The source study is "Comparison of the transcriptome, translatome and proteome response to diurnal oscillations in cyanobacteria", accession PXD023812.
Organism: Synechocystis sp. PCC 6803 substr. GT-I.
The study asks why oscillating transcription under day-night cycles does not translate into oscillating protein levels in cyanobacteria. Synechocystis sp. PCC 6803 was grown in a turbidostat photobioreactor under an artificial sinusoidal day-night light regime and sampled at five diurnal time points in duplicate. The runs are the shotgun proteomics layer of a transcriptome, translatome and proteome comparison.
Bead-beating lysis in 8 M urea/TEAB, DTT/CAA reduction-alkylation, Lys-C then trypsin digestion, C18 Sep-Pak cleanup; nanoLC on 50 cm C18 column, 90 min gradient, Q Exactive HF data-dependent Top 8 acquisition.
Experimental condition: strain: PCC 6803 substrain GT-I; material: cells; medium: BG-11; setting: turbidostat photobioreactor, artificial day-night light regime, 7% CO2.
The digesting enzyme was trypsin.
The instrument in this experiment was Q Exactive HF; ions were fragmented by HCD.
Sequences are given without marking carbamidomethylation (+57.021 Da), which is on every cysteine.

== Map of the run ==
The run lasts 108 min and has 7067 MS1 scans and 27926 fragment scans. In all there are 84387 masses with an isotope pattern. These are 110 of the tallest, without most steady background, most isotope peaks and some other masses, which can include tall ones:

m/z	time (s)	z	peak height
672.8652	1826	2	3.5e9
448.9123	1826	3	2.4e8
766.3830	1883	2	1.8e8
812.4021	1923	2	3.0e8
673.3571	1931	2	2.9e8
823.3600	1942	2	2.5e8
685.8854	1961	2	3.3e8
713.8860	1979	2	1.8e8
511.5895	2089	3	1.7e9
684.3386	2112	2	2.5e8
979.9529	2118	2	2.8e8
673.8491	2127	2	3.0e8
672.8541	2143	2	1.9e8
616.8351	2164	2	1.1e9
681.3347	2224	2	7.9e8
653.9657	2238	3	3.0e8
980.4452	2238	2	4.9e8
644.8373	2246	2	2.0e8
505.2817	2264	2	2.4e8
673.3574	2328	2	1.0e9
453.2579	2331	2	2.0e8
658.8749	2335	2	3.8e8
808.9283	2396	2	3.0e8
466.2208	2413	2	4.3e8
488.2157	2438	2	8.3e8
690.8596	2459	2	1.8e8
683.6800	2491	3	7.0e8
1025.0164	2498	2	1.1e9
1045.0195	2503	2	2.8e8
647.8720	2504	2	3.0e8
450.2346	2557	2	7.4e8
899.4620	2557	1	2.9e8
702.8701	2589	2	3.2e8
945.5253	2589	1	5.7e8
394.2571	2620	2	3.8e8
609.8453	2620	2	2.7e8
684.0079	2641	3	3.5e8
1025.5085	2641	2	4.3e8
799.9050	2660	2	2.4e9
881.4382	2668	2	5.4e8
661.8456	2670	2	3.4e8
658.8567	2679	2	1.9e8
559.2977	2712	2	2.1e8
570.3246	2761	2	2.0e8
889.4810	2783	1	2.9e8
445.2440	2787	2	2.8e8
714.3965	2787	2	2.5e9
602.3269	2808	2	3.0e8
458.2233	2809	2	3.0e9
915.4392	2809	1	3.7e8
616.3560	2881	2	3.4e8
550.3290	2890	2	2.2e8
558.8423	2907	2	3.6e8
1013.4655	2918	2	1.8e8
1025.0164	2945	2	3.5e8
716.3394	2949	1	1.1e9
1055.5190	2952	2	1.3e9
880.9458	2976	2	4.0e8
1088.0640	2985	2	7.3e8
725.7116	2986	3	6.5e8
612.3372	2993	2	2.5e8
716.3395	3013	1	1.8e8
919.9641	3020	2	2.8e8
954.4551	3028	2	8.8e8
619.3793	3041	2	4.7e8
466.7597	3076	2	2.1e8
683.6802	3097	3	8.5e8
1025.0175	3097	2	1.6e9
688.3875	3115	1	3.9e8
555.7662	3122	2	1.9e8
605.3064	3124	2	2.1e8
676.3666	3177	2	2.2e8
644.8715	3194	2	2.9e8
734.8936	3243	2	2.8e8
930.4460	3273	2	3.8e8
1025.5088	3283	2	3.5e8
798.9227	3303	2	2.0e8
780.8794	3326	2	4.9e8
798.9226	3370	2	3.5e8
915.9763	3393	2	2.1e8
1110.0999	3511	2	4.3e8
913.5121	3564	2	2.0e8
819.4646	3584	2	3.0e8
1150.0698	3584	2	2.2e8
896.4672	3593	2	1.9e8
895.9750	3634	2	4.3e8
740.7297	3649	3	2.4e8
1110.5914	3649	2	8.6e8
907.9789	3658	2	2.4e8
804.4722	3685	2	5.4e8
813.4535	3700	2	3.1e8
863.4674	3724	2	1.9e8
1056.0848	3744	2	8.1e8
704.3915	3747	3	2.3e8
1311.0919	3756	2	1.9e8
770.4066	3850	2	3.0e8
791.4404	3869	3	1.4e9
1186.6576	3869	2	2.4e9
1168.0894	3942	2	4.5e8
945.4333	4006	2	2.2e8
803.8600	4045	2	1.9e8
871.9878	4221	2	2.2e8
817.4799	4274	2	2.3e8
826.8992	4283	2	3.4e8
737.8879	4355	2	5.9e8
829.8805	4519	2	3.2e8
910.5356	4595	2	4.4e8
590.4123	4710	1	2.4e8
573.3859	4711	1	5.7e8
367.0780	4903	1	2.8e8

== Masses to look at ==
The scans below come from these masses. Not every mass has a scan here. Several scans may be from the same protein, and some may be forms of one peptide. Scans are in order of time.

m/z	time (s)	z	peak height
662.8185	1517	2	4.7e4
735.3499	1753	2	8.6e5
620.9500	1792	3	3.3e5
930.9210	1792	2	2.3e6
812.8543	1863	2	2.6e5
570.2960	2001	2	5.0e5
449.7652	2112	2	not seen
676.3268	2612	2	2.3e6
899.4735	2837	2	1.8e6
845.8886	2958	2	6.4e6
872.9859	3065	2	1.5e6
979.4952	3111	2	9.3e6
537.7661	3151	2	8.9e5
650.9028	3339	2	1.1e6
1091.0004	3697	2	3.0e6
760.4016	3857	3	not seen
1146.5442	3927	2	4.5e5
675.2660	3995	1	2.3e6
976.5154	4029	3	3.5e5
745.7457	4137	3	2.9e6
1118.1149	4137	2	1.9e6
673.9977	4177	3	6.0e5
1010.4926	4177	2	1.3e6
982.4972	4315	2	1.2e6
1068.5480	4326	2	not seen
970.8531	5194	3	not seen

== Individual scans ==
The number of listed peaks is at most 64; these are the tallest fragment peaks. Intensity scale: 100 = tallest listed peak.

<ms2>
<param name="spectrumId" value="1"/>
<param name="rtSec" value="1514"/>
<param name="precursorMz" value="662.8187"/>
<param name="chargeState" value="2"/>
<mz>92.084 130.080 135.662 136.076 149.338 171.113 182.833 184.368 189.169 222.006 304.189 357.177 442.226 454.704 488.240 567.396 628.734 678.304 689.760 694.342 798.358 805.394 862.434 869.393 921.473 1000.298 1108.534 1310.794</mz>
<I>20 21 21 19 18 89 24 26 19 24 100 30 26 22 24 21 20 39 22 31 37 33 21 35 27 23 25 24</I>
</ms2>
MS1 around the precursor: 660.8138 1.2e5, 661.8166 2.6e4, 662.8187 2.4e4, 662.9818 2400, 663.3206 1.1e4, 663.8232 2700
Proposed sequence: VAADVAYQNAM[Oxidation]R, 90%
Fragment assignments: b2 (171.11); y6 (798.36); y7 (869.39); y7-CH4SO (805.39); b4 (357.18); Y immonium (136.08)

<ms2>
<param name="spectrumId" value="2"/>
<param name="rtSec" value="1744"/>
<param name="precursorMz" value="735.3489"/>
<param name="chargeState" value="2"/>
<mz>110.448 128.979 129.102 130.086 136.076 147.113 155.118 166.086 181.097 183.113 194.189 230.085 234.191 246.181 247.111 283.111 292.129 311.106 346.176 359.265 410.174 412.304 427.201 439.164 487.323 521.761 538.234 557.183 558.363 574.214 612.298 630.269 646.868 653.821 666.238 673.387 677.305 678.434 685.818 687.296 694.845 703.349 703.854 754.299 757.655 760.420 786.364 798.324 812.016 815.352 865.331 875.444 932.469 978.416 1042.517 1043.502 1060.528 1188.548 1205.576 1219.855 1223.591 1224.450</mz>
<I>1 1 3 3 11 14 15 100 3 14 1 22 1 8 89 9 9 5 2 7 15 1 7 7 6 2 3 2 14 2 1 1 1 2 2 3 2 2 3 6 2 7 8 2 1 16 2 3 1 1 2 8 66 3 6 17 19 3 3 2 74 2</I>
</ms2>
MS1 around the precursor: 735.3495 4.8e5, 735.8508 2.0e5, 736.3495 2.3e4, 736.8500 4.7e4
Proposed sequence: VM[Oxidation]YQGDSDAQLVK, 99%
Fragment assignments: b2 (247.11); y11 (1223.59); y9 (932.47); y10 (1060.53); y10-NH3 (1043.50); y7 (760.42); b3 (410.17); y5 (558.36); b2-CH4SO (183.11); y1 (147.11); Y immonium (136.08); internal M[Oxidation]Y-CO (283.11); internal YQ (292.13); parent-CH4SO²⁺+i (703.85); y8 (875.44); y2 (246.18); y3 (359.27); internal M[Oxidation]YQ (439.16); parent-CH4SO²⁺ (703.35); y4 (487.32); y10-H2O (1042.52); internal M[Oxidation]Y (311.11); y1-NH3 (130.09); y11-H2O (1205.58); b4 (538.23); y6 (673.39); y1-H2O (129.10); y12²⁺ (685.82); y10-H2O²⁺ (521.76); b3-CH4SO (346.18); y12-NH3²⁺ (677.31); y12-CH4SO²⁺ (653.82); y11²⁺ (612.30)

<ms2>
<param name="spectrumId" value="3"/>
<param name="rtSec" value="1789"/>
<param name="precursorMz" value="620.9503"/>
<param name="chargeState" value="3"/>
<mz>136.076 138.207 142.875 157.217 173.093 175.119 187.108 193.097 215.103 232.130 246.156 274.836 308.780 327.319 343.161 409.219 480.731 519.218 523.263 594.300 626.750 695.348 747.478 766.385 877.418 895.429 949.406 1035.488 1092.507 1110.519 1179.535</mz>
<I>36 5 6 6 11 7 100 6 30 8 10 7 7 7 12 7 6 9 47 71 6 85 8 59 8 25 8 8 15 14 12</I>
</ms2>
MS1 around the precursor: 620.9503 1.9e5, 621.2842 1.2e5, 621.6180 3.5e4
Proposed sequence: DVQTGYSGGTEATANYAR, 99%
Fragment assignments: a2 (187.11); y6 (695.35); y5 (594.30); y7 (766.39); y4 (523.26); Y immonium (136.08); b2 (215.10); y8 (895.43); y11-H2O (1092.51); y11 (1110.52); b3 (343.16); y12-H2O (1179.54); internal AT (173.09); y2 (246.16); y8-H2O (877.42); y10-H2O (1035.49); y3 (409.22); y1 (175.12)

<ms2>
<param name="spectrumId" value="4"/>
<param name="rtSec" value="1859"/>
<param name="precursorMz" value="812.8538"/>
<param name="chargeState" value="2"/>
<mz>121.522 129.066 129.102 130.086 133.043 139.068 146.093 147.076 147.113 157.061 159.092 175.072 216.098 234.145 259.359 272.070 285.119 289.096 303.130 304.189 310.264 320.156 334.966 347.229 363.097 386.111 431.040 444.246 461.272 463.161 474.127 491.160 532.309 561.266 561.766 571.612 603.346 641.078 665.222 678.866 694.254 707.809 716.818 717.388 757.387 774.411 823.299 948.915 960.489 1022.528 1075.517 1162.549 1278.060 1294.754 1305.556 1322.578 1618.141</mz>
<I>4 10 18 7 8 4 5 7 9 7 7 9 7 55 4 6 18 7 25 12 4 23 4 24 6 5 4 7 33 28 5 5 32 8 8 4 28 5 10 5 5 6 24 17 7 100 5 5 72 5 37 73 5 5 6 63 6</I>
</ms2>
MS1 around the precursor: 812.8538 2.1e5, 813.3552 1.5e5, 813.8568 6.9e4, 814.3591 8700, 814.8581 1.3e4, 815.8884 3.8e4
Proposed sequence: SSQCSDWGNAANLSK, 99%
Fragment assignments: y8 (774.41); y11 (1162.55); y9 (960.49); y12 (1322.58); y2 (234.15); y10 (1075.52); y4 (461.27); y5 (532.31); y6 (603.35); b4 (463.16); b3 (303.13); y3 (347.23); y13-H2O²⁺ (716.82); b3-H2O (285.12); y1-H2O (129.10); y7 (717.39); b6 (665.22); b2 (175.07); y1 (147.11); C(cam) immonium (133.04); internal QC (289.10); y1-NH3 (130.09); W immonium (159.09); a2 (147.08); b2-H2O (157.06); y4-NH3 (444.25); y8-NH3 (757.39); internal SQ (216.10); y12-NH3 (1305.56); internal CSD (363.10)

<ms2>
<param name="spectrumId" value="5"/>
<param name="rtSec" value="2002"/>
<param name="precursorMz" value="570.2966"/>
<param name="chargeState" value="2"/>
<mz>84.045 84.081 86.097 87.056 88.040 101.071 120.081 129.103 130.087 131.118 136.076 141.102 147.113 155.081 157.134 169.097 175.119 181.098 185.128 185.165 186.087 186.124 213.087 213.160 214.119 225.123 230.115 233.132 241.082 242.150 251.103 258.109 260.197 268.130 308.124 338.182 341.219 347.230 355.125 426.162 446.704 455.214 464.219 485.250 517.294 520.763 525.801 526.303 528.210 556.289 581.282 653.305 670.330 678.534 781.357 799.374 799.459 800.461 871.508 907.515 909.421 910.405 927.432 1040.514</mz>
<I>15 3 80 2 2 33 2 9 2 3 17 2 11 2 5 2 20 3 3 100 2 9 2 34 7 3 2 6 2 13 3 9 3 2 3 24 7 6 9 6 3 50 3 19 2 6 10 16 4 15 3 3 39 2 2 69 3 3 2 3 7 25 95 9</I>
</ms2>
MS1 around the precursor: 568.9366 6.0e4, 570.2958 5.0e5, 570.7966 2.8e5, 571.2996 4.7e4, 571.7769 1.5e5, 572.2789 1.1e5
Proposed sequence: VLQENAFYR, 99%
Fragment assignments: a2 (185.17); y7 (927.43); L/I immonium (86.10); y6 (799.37); y7-H2O²⁺ (455.21); y5 (670.33); b2 (213.16); Q immonium (101.07); y7-NH3 (910.41); y2 (338.18); y1 (175.12); y3 (485.25); Y immonium (136.08); y4 (556.29); E-H2O immonium (84.05); internal LQ (242.15); y8 (1040.51); internal QE (258.11); b3 (341.22); y7-H2O (909.42); y8²⁺ (520.76); y7²⁺ (464.22); y5-NH3 (653.31); internal QE-CO (230.12); N immonium (87.06); F immonium (120.08); y6-H2O (781.36); internal NA (186.09)

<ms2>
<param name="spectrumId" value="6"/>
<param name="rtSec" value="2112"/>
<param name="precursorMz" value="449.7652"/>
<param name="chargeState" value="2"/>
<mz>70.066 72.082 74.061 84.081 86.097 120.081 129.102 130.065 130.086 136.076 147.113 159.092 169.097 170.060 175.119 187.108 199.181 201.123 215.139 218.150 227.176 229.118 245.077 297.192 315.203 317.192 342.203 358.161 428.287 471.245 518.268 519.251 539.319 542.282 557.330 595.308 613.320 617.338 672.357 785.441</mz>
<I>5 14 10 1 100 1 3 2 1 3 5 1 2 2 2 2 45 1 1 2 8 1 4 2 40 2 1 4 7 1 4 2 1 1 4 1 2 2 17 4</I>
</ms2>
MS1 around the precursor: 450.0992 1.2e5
Proposed sequence: LLDELPAK, 99%
Fragment assignments: L/I immonium (86.10); a2 (199.18); y3 (315.20); y6 (672.36); b2 (227.18); y4 (428.29); y1 (147.11); P immonium (70.07); internal DE (245.08); internal LDE (358.16); y5 (557.33); y7 (785.44); y1-H2O (129.10); internal PA (169.10); y3-H2O (297.19); y2 (218.15); y1-NH3 (130.09); y2-NH3 (201.12); K-NH3 immonium (84.08); internal LD (229.12); b3 (342.20); y5-H2O (539.32); b4 (471.25)

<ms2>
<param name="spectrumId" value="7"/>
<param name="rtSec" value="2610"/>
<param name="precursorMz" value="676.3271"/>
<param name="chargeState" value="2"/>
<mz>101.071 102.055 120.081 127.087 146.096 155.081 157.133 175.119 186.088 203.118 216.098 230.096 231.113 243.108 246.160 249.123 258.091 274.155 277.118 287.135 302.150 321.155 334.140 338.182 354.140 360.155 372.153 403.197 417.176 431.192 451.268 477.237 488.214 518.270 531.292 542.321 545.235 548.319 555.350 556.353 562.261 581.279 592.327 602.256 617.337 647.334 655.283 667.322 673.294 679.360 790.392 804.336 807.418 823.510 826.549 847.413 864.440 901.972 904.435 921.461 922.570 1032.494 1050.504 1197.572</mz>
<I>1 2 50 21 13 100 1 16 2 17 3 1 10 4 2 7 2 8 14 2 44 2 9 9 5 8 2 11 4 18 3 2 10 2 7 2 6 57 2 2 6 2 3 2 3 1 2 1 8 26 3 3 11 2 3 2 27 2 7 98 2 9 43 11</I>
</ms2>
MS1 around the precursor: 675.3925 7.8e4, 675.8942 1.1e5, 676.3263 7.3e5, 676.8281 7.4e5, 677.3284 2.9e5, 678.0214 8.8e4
Proposed sequence: [Delta:H(2)C(2)]-AGFEGGQMPLYR, 90%
Fragment assignments: b2 (155.08); y8 (921.46); y4 (548.32); F immonium (120.08); b3 (302.15); y9 (1050.50); y7 (864.44); y5 (679.36); a2 (127.09); b4 (431.19); y1 (175.12); internal FE (277.12); a4 (403.20); y6 (807.42); y10 (1197.57); b5 (488.21); y9-H2O (1032.49); internal GFE (334.14); y2 (338.18); b7 (673.29); a3 (274.16); y4-NH3 (531.29); internal FE-CO (249.12); y8-NH3 (904.44); b6 (545.24); internal GGQ (243.11); b8 (804.34); y3 (451.27); y6-NH3 (790.39); internal EGGQ (372.15); y2-NH3 (321.16); E immonium (102.06); y7-NH3 (847.41); internal GQ (186.09); b7-H2O (655.28); Q immonium (101.07); parent-H2O²⁺ (667.32)

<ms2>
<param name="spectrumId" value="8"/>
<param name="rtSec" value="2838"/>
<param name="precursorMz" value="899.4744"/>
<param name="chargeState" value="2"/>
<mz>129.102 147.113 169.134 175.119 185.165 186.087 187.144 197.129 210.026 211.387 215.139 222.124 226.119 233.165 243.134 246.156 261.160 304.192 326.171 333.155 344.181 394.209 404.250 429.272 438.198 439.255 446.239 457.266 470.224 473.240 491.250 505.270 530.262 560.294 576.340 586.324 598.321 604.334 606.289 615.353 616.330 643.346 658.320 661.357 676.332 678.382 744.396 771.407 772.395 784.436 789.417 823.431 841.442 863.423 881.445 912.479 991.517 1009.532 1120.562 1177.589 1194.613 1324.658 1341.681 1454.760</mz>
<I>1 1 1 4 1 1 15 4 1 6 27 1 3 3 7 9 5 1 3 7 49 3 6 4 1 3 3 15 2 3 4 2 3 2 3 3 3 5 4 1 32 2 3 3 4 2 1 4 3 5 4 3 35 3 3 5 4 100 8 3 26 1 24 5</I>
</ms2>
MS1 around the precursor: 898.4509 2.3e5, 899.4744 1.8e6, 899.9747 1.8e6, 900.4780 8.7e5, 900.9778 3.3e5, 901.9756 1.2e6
Proposed sequence: TLEIFGQPAPQPDGTVK, 99%
Fragment assignments: y10 (1009.53); b3 (344.18); y8 (841.44); y6 (616.33); b2 (215.14); y12 (1194.61); y13 (1341.68); a2 (187.14); b4 (457.27); y11-NH3 (1120.56); internal FGQ (333.16); internal LE (243.13); y4 (404.25); internal IF (261.16); y9 (912.48); y14 (1454.76); b5 (604.33); y10-H2O (991.52); b2-H2O (197.13); a4 (429.27); b7 (789.42); b7-H2O (771.41); internal PAPQPD (606.29); internal IFGQ (446.24); internal QP (226.12); b7-NH3 (772.40); y8-H2O (823.43); b4-H2O (439.26); internal QPAP (394.21); y12-NH3 (1177.59); b5-H2O (586.32); internal IF-CO (233.17); a5 (576.34); b3-H2O (326.17); y6-H2O (598.32); b6 (661.36); b6-H2O (643.35); y10²⁺ (505.27); y11-H2O²⁺ (560.29); internal PDGTV (470.22); y13-NH3 (1324.66); y1 (147.11); y7 (744.40); internal GQ (186.09); internal PQPD (438.20); y1-H2O (129.10)

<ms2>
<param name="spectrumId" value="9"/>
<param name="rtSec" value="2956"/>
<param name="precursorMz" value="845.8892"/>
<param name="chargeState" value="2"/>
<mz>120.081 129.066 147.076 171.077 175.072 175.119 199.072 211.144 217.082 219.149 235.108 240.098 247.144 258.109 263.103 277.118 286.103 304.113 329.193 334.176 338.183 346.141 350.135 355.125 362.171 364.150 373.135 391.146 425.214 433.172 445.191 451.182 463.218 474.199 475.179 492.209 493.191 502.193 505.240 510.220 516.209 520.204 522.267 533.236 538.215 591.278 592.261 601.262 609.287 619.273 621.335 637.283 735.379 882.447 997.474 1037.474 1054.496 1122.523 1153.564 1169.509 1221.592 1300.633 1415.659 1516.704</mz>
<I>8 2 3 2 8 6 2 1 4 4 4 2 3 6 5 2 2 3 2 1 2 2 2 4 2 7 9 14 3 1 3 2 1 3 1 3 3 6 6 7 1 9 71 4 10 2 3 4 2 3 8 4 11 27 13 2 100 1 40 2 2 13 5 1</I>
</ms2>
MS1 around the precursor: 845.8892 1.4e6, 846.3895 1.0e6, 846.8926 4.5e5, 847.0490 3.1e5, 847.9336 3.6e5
Proposed sequence: no confident match

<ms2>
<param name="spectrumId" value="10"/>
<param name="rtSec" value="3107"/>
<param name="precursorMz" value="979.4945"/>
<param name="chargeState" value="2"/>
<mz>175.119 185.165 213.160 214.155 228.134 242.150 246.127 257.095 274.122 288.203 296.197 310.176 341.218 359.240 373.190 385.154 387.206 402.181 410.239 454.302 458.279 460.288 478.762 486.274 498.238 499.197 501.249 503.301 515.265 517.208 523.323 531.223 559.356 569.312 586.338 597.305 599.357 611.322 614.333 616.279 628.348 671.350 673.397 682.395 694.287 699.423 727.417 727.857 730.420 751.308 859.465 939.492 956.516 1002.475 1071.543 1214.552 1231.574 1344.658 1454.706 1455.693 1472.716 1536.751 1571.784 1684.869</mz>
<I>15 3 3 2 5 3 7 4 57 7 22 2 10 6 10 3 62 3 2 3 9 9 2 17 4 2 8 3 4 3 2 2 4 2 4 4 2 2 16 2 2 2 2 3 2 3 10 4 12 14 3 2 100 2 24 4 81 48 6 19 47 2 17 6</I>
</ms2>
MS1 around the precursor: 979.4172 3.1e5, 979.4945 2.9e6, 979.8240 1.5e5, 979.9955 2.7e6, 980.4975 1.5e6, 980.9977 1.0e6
Proposed sequence: LCLVQICDPEGNVTALR, 99%
Fragment assignments: y9 (956.52); y11 (1231.57); b3 (387.21); b2 (274.12); y12 (1344.66); y13 (1472.72); y10 (1071.54); y13-NH3 (1455.69); y14 (1571.78); b4 (486.27); b5 (614.33); y1 (175.12); y7 (730.42); internal LVQ (341.22); b6 (727.42); internal CLV (373.19); y4 (460.29); a4 (458.28); internal CLVQ (501.25); y2 (288.20); a2 (246.13); y15 (1684.87); y13-H2O (1454.71); y3 (359.24); internal VQ (228.13); y13-H2O²⁺ (727.86); y11-NH3 (1214.55); y5 (559.36); b5-NH3 (597.31); a5 (586.34); internal LVQI (454.30); internal QI (242.15); internal QICD (517.21); internal LV (213.16); internal QIC (402.18); a6 (699.42); internal LV-CO (185.17); y8 (859.47); internal QI-CO (214.16); b8 (1002.48); y9-NH3 (939.49); y6 (673.40); y9²⁺ (478.76)

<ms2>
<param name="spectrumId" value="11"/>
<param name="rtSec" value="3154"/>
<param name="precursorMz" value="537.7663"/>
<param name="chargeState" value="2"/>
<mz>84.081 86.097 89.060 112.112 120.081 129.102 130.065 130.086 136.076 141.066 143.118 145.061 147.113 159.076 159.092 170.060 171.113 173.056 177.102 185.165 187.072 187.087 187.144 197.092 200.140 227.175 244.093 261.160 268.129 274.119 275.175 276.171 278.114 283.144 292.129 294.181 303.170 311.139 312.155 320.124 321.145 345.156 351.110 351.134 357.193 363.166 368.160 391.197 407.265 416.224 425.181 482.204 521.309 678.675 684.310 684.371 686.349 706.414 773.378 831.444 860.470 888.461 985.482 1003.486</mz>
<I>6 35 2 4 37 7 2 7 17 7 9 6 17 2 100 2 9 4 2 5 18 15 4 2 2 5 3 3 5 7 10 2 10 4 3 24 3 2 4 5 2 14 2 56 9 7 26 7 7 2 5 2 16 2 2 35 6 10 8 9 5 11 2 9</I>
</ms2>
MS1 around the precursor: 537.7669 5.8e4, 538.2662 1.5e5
Proposed sequence: AN[Deamidated]GFYNIFK, 99%
Fragment assignments: F immonium (120.08); L/I immonium (86.10); y5 (684.37); internal GFY (368.16); y2 (294.18); b2 (187.07); Y immonium (136.08); y1 (147.11); y4 (521.31); y7 (888.46); y8 (1003.49); y6 (831.44); y1-H2O (129.10); internal YNI (391.20); y3 (407.27); y1-NH3 (130.09); K-NH3 immonium (84.08); internal N[Deamidated]GF (320.12); internal FYN (425.18); b3 (244.09); y4²⁺ (261.16); y6²⁺ (416.22); internal GFYN (482.20); a2 (159.08); y2-H2O (276.17)

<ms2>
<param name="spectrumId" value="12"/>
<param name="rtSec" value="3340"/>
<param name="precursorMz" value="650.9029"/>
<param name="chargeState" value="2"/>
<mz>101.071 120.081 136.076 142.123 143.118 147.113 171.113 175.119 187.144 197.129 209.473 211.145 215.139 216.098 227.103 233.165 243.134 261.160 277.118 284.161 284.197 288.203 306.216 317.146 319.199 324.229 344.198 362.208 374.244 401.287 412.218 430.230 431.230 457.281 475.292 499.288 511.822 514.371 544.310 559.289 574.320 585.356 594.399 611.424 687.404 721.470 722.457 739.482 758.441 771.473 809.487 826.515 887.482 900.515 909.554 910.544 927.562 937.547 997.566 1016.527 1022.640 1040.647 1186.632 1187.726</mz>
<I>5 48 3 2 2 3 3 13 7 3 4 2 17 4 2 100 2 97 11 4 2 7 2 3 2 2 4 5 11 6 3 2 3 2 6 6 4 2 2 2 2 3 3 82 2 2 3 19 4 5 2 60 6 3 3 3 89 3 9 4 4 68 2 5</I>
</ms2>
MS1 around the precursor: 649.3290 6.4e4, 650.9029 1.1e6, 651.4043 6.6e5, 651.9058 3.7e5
Proposed sequence: FLLKETIPLAR, 85%
Fragment assignments: a2 (233.17); b2 (261.16); y8 (927.56); y9 (1040.65); F immonium (120.08); internal TI (215.14); y1 (175.12); b3 (374.24); internal TI-CO (187.14); y9-H2O (1022.64); y9-H2O²⁺ (511.82); internal TI-H2O (197.13); y8-NH3 (910.54); y8-H2O (909.55); internal IPL (324.23); internal IP (211.15)
Probable co-eluting peptide: LGLEEALNEALK (2+), giving y1 (147.11); b2 (171.11); b3 (284.20); y5 (574.32); y6 (687.40); y7 (758.44); y8 (887.48); y9 (1016.53); y11 (1186.63)

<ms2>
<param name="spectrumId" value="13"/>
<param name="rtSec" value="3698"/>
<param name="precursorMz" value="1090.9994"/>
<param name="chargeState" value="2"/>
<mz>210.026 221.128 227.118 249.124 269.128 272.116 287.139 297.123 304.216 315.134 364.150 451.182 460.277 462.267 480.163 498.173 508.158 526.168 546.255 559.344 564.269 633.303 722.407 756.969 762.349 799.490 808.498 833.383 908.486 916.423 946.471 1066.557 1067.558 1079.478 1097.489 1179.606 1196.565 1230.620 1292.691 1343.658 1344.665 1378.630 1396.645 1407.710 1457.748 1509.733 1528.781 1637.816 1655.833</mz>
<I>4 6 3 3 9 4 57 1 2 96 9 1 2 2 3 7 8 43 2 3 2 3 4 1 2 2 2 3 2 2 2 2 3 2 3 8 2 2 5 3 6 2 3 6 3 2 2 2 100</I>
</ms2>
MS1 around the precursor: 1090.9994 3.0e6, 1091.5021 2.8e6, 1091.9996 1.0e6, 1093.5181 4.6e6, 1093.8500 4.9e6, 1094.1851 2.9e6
Proposed sequence: none found

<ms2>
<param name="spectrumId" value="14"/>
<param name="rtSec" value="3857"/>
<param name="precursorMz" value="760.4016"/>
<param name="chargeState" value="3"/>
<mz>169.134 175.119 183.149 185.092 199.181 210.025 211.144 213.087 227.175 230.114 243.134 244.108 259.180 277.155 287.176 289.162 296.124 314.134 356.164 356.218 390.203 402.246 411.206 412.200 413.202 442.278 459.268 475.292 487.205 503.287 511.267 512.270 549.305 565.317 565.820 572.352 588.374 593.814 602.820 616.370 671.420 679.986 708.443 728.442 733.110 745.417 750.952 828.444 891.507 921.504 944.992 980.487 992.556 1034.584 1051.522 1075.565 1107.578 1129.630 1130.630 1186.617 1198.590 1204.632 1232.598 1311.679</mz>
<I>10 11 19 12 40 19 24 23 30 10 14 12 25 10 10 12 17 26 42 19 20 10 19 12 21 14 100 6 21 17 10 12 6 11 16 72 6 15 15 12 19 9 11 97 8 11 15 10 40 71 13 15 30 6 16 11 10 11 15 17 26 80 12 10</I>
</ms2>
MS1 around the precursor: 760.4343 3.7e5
Proposed sequence: LLEFLETTQPDTYGVLGINR, 99%
Fragment assignments: y4 (459.27); y7 (728.44); y11 (1204.63); y5 (572.35); y8 (891.51); a2 (199.18); y9 (992.56); b2 (227.18); internal PDT (314.13); internal PD (213.09); internal LEF (390.20); y6 (671.42); b3 (356.22); b4 (503.29); internal PDT-H2O (296.12); y11-H2O (1186.62); y11-H2O²⁺ (593.81); y11²⁺ (602.82); internal LE (243.13); y2 (289.16); internal PD-CO (185.09); b5 (616.37); b6 (745.42); y1 (175.12); b9 (1075.57); y10 (1107.58); y3 (402.25); b7-H2O (828.44); internal TQ (230.11); a4 (475.29); a5 (588.37)

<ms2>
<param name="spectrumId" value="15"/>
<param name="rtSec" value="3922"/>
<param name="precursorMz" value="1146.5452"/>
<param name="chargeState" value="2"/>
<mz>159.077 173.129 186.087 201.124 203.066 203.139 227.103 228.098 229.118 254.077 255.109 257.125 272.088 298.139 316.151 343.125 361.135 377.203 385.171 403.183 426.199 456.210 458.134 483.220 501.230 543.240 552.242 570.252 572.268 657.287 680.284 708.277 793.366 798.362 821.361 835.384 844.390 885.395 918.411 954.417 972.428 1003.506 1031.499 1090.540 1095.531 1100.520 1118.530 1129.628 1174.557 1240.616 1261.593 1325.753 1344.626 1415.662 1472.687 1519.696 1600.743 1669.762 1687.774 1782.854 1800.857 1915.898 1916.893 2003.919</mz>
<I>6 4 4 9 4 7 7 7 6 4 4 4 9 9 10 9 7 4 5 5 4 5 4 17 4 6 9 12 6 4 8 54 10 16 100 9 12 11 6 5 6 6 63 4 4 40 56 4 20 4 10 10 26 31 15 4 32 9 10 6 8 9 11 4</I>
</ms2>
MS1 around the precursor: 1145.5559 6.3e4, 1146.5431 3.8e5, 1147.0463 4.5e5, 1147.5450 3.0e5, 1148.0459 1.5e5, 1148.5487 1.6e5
Proposed sequence: [Gln->pyro-Glu]-QECGLHLPLSPEAGQSLDSSAL, 99%
Fragment assignments: b7 (821.36); b9 (1031.50); b10 (1118.53); b6 (708.28); b10-H2O (1100.52); b15 (1600.74); b13 (1415.66); b12 (1344.63); y12 (1174.56); internal PEAGQ (483.22); b14 (1472.69); b16²⁺ (844.39); internal PEAGQS (570.25); b18+i (1916.89); internal SLD (316.15); a7 (793.37); b16 (1687.77); y13 (1261.59); internal LS (201.12); b16-H2O²⁺ (835.38); internal PEA (298.14); b16-H2O (1669.76); b18 (1915.90); a6 (680.28); b17 (1800.86); y2 (203.14); internal PE (227.10); internal DSSA (361.14); b8 (918.41); a9 (1003.51); internal SA (159.08); internal LD (229.12); b17-H2O (1782.85); internal SPEA (385.17); internal SLDS (403.18); internal GQ (186.09); internal AGQ (257.13); internal LS-CO (173.13); a10 (1090.54); internal DS (203.07); b4 (458.13); y4 (377.20)

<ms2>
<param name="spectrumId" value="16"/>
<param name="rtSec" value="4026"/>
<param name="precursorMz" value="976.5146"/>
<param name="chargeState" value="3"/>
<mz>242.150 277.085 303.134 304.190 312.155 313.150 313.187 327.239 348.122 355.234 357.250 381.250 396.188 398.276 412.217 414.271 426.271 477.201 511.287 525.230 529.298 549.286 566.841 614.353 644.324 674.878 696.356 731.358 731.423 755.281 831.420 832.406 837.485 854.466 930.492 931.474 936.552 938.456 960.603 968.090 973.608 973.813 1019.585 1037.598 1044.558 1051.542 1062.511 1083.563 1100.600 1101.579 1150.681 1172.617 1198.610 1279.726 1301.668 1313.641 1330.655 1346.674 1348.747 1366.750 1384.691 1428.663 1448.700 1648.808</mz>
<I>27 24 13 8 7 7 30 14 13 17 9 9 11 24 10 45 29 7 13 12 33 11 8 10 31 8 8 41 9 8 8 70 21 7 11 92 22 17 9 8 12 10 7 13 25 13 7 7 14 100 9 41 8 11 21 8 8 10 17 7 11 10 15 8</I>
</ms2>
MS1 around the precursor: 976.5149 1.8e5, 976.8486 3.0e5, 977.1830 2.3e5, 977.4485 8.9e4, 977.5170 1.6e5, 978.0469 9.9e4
Proposed sequence: LAGLAPNTVVTLESLM[Oxidation]EAGIVTSN[Deamidated]DGPLK, 99%
Fragment assignments: y11 (1101.58); y9 (931.47); y8 (832.41); y4 (414.27); y7 (731.36); y12 (1172.62); y5 (529.30); y6 (644.32); internal AGLA (313.19); b5 (426.27); b3 (242.15); y10 (1044.56); a5 (398.28); internal M[Oxidation]E (277.09); b10 (936.55); b9 (837.49); y13 (1301.67); b4 (355.23); b14-H2O (1348.75); y14 (1448.70); a4 (327.24); internal M[Oxidation]EA (348.12); b11 (1037.60); y5-H2O (511.29); b13 (1279.73); y14-CH4SO (1384.69); internal PNTV (412.22); b12 (1150.68); y3 (357.25); y16 (1648.81); b11-H2O (1019.59); internal ESLM[Oxidation] (477.20); b14 (1366.75); internal PNT (313.15); y11-H2O (1083.56)

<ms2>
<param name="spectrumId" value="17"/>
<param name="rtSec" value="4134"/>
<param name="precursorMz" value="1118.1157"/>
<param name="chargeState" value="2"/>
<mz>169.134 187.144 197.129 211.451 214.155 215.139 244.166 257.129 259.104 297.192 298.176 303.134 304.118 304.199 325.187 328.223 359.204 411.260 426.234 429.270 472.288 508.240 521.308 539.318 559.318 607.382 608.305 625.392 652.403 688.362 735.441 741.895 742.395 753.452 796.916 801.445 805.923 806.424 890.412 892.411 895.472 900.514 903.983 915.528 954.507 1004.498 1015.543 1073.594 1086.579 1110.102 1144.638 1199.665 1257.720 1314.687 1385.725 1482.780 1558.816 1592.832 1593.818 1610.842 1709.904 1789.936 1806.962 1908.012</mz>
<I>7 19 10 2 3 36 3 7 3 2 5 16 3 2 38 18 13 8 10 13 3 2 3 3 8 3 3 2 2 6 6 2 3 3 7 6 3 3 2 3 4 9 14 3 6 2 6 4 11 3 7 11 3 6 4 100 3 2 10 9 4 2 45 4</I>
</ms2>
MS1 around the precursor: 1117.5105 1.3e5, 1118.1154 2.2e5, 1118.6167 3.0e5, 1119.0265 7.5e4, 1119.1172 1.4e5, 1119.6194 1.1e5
Proposed sequence: TILTPVQPADIADVIESLPSR, 99%
Fragment assignments: y14 (1482.78); y17 (1806.96); internal PVQ (325.19); b2 (215.14); a2 (187.14); b3 (328.22); y17²⁺ (903.98); b4 (429.27); y3 (359.20); y10 (1086.58); y11 (1199.67); internal TPVQ (426.23); y15-NH3 (1593.82); b2-H2O (197.13); y8 (900.51); y15 (1610.84); y5 (559.32); b4-H2O (411.26); y15-H2O²⁺ (796.92); y18²⁺ (954.51); y12 (1314.69); y9 (1015.54); y6 (688.36); y7 (801.45); b7-H2O (735.44); internal TPV (298.18); y16 (1709.90); y13 (1385.73); y17-NH3²⁺ (895.47); y18 (1908.01); b7 (753.45); y15²⁺+i (806.42); b6-H2O (607.38); y4 (472.29); y14²⁺+i (742.40); y15²⁺ (805.92); internal PVQPAD (608.31); y14²⁺ (741.90); b6 (625.39); y15-H2O (1592.83); y17-NH3 (1789.94)

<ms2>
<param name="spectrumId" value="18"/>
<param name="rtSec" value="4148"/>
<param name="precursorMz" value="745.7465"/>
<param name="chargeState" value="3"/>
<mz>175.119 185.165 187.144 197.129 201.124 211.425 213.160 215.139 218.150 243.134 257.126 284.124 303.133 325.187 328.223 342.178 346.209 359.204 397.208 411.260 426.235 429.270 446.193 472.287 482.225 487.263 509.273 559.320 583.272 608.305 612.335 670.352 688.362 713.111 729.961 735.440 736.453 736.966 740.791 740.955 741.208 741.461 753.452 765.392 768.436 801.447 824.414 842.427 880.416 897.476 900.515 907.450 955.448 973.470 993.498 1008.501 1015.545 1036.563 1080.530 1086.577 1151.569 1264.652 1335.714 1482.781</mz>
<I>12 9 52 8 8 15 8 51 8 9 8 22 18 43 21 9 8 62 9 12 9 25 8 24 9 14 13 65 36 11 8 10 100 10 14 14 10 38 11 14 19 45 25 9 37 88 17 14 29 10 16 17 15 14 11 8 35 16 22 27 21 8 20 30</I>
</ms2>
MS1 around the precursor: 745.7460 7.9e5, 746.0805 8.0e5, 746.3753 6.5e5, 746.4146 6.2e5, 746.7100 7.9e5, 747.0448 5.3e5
The same neutral mass as scan 17, in a different charge state and at about the same time. Recurring here: scan 17's y4, y5, y6, y7, y8, y9, y10 and y14.
Proposed sequence: TILTPVQPADIADVIESLPSR, 99%
Fragment assignments: y6 (688.36); y7 (801.45); y5 (559.32); y3 (359.20); a2 (187.14); b2 (215.14); internal PVQ (325.19); internal PADIAD (583.27); y9 (1015.55); y14 (1482.78); y10 (1086.58); b7 (753.45); b4 (429.27); y4 (472.29); internal PAD (284.12); b3 (328.22); b13 (1335.71); y8 (900.52); b10 (1036.56); b7-H2O (735.44); y1 (175.12); b4-H2O (411.26); internal PVQPAD (608.31); y6-H2O (670.35); y3-NH3 (342.18); internal IE (243.13); internal TPVQ (426.24); internal VI-CO (185.17); internal PADI (397.21); internal VI (213.16); b2-H2O (197.13); internal SL (201.12)

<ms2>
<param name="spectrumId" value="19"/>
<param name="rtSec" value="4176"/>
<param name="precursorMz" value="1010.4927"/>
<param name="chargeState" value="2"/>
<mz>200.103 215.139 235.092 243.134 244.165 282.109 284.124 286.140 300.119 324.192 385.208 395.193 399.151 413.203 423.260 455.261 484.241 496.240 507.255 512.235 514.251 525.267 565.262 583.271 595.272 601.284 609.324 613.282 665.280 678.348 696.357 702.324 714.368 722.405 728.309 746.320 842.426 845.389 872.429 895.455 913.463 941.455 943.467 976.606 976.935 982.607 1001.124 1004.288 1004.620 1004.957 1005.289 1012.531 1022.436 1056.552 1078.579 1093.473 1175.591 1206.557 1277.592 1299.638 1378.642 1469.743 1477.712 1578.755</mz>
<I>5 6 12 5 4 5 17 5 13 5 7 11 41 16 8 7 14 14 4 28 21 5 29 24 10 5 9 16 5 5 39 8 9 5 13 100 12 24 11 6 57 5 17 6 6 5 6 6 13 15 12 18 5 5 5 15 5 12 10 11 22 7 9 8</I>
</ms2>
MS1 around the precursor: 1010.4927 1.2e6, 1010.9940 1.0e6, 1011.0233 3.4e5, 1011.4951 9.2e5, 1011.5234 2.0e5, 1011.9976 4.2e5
Proposed sequence: ELAQTVTAIADELMEEEK, 99%
Fragment assignments: y12 (1378.64); y9 (1093.47); y10 (1206.56); y11 (1277.59); y10-NH3²⁺ (595.27); y13 (1477.71); y14 (1578.76); a2 (215.14); b5-H2O (525.27); y5 (665.28); y8 (1022.44); b2 (243.13)

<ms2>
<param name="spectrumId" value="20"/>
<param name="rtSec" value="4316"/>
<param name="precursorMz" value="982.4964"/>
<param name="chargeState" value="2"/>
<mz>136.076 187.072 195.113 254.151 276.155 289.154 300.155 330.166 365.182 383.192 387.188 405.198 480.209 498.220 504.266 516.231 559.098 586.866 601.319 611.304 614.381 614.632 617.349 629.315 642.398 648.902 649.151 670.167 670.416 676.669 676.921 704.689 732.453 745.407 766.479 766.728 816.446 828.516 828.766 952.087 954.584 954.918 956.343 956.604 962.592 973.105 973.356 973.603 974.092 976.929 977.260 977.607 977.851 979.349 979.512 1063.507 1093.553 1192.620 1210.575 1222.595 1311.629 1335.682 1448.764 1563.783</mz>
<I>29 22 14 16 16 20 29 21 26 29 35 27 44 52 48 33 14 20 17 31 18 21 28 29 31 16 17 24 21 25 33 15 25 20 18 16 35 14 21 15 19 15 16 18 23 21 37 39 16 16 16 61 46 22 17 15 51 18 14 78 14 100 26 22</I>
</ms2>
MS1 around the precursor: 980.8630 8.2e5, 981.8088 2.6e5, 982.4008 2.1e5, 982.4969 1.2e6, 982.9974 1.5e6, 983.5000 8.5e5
Proposed sequence: EGLTDILENYAQIVEEK, 99%
Fragment assignments: y11 (1335.68); y10 (1222.60); b5-H2O (498.22); y9 (1093.55); y4 (504.27); y7 (816.45); y3-H2O (387.19); b5 (516.23); b6-H2O (611.30); b3 (300.16); Y immonium (136.08); b6 (629.32); b4-H2O (383.19); y5 (617.35); y3 (405.20); y12 (1448.76); b2 (187.07); y13 (1563.78); internal LTD (330.17); y6 (745.41); a6 (601.32); y8 (979.51); y2 (276.16)

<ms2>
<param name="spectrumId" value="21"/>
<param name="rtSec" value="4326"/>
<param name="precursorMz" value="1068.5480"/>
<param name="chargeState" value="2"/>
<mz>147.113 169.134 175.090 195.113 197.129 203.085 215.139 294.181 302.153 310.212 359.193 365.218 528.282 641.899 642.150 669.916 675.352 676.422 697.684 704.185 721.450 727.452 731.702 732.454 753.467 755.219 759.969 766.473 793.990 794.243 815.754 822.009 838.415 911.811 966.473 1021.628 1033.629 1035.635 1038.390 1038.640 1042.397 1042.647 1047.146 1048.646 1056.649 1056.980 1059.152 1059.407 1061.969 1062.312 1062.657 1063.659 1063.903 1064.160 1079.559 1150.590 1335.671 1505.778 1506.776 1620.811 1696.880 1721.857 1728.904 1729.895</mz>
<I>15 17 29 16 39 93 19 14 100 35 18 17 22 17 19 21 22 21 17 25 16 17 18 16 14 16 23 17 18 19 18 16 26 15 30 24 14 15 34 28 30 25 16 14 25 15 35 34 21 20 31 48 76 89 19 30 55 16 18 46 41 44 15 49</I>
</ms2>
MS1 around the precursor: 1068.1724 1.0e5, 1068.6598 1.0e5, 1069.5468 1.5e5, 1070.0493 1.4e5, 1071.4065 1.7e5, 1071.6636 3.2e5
Proposed sequence: AMVITN[Deamidated]GIGQAIQYFYAFK, 98%
Fragment assignments: b3 (302.15); b2 (203.09); y11 (1335.67); y14 (1620.81); y15 (1721.86); y9 (1150.59); y7 (966.47); a2 (175.09); y6 (838.42); y5 (675.35); y4 (528.28); y8 (1079.56); y13+i (1506.78); y3 (365.22); y13 (1505.78); y1 (147.11); y2 (294.18)

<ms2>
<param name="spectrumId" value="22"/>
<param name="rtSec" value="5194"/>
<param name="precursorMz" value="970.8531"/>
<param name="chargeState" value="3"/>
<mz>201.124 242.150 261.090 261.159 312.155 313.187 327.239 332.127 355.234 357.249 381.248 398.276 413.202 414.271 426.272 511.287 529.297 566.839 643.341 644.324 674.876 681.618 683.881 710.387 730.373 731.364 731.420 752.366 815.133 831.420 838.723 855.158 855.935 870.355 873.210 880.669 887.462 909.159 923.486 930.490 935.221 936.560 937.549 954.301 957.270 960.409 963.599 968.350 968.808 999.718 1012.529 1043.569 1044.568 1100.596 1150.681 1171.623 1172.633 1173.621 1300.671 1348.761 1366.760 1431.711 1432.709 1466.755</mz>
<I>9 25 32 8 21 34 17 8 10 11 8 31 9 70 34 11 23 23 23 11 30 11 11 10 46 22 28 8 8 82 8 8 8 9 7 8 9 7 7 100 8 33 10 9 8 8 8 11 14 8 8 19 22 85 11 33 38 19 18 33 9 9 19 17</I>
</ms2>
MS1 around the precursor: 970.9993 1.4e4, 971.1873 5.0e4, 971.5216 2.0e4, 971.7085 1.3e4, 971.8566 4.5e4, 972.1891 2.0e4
Relative to scan 16, this peptide measures about 16.98 Da lighter. Shared peaks include scan 16's b4, b5, b10, b12, b14, y3, y4 and y5. Shifted by that mass: scan 16's y14 to 1431.71.
Proposed sequence: LAGLAPNTVVTLESLMEAGIVTSNDGPLK, 99%
Fragment assignments: y9 (930.49); y11 (1100.60); y8 (831.42); y4 (414.27); y7 (730.37); y12+i (1172.63); b5 (426.27); internal AGLA (313.19); b10 (936.56); y12 (1171.62); internal ME (261.09); a5 (398.28); b3 (242.15); y5 (529.30); y6 (643.34); y10+i (1044.57); y10 (1043.57); y13 (1300.67); a4 (327.24); b12 (1150.68); y5-H2O (511.29); y3 (357.25); b4 (355.23); y14 (1431.71); internal TV (201.12); b14 (1366.76); internal MEA (332.13)

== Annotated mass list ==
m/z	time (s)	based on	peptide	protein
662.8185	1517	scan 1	VAADVAYQNAM[Oxidation]R	Type I site-specific deoxyribonuclease chain R (Q6ZE43)
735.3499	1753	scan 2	VM[Oxidation]YQGDSDAQLVK	slr1419
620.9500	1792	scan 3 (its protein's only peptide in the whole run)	DVQTGYSGGTEATANYAR	msrA2 (rests on one peptide)
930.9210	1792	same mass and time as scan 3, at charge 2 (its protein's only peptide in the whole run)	DVQTGYSGGTEATANYAR	msrA2 (rests on one peptide)
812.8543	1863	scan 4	SSQCSDWGNAANLSK	rnd
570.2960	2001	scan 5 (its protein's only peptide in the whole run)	VLQENAFYR	hlyD (rests on one peptide)
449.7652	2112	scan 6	LLDELPAK	mgtE
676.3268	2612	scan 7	[Delta:H(2)C(2)]-AGFEGGQMPLYR	rplO
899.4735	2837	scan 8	TLEIFGQPAPQPDGTVK	Type I site-specific deoxyribonuclease chain R (Q6ZE43)
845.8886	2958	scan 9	unassigned	-
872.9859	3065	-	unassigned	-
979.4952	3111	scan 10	LCLVQICDPEGNVTALR	rnd
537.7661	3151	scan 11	AN[Deamidated]GFYNIFK	slr1419
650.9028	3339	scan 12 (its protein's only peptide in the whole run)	FLLKETIPLAR	Slr0521 protein (Q55844) (rests on one peptide)
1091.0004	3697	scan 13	unassigned	-
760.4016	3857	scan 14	LLEFLETTQPDTYGVLGINR	Type I site-specific deoxyribonuclease chain R (Q6ZE43)
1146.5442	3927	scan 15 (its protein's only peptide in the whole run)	[Gln->pyro-Glu]-QECGLHLPLSPEAGQSLDSSAL	cysH (rests on one peptide)
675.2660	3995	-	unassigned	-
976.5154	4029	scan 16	LAGLAPNTVVTLESLM[Oxidation]EAGIVTSN[Deamidated]DGPLK	rplO
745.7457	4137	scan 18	TILTPVQPADIADVIESLPSR	mgtE
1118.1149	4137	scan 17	TILTPVQPADIADVIESLPSR	mgtE
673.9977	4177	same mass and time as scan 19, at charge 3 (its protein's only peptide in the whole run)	ELAQTVTAIADELMEEEK	Slr0249 protein (P72708) (rests on one peptide)
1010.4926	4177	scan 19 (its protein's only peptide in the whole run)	ELAQTVTAIADELMEEEK	Slr0249 protein (P72708) (rests on one peptide)
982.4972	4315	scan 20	EGLTDILENYAQIVEEK	Type I site-specific deoxyribonuclease chain R (Q6ZE43)
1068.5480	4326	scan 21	AMVITN[Deamidated]GIGQAIQYFYAFK	Type I site-specific deoxyribonuclease chain R (Q6ZE43)
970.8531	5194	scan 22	LAGLAPNTVVTLESLMEAGIVTSNDGPLK	rplO

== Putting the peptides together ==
- Scans 1, 8, 14, 20 and 21: 5 peptides of Type I site-specific deoxyribonuclease chain R (sll8049, Q6ZE43). These scans cover residues 44-63, 244-260, 473-489, 580-598 and 919-930 of its 989 residues.
- Scans 2 and 11: 2 peptides of Uncharacterized SufE-like protein slr1419 (slr1419, P74523). These scans cover residues 81-93 and 133-141 of its 159 residues.
- Scans 4 and 10: 2 peptides of Ribonuclease D (rnd, Q55641). These scans cover residues 47-63 and 142-156 of its 217 residues.
- Scans 6, 17 and 18: 2 peptides of Magnesium transporter MgtE (mgtE, P73368). These scans cover residues 39-59 and 112-119 of its 463 residues.
- Scans 7, 16 and 22: 2 peptides of Large ribosomal subunit protein uL15 (rplO, P73303). These scans cover residues 48-59 and 83-111 of its 147 residues.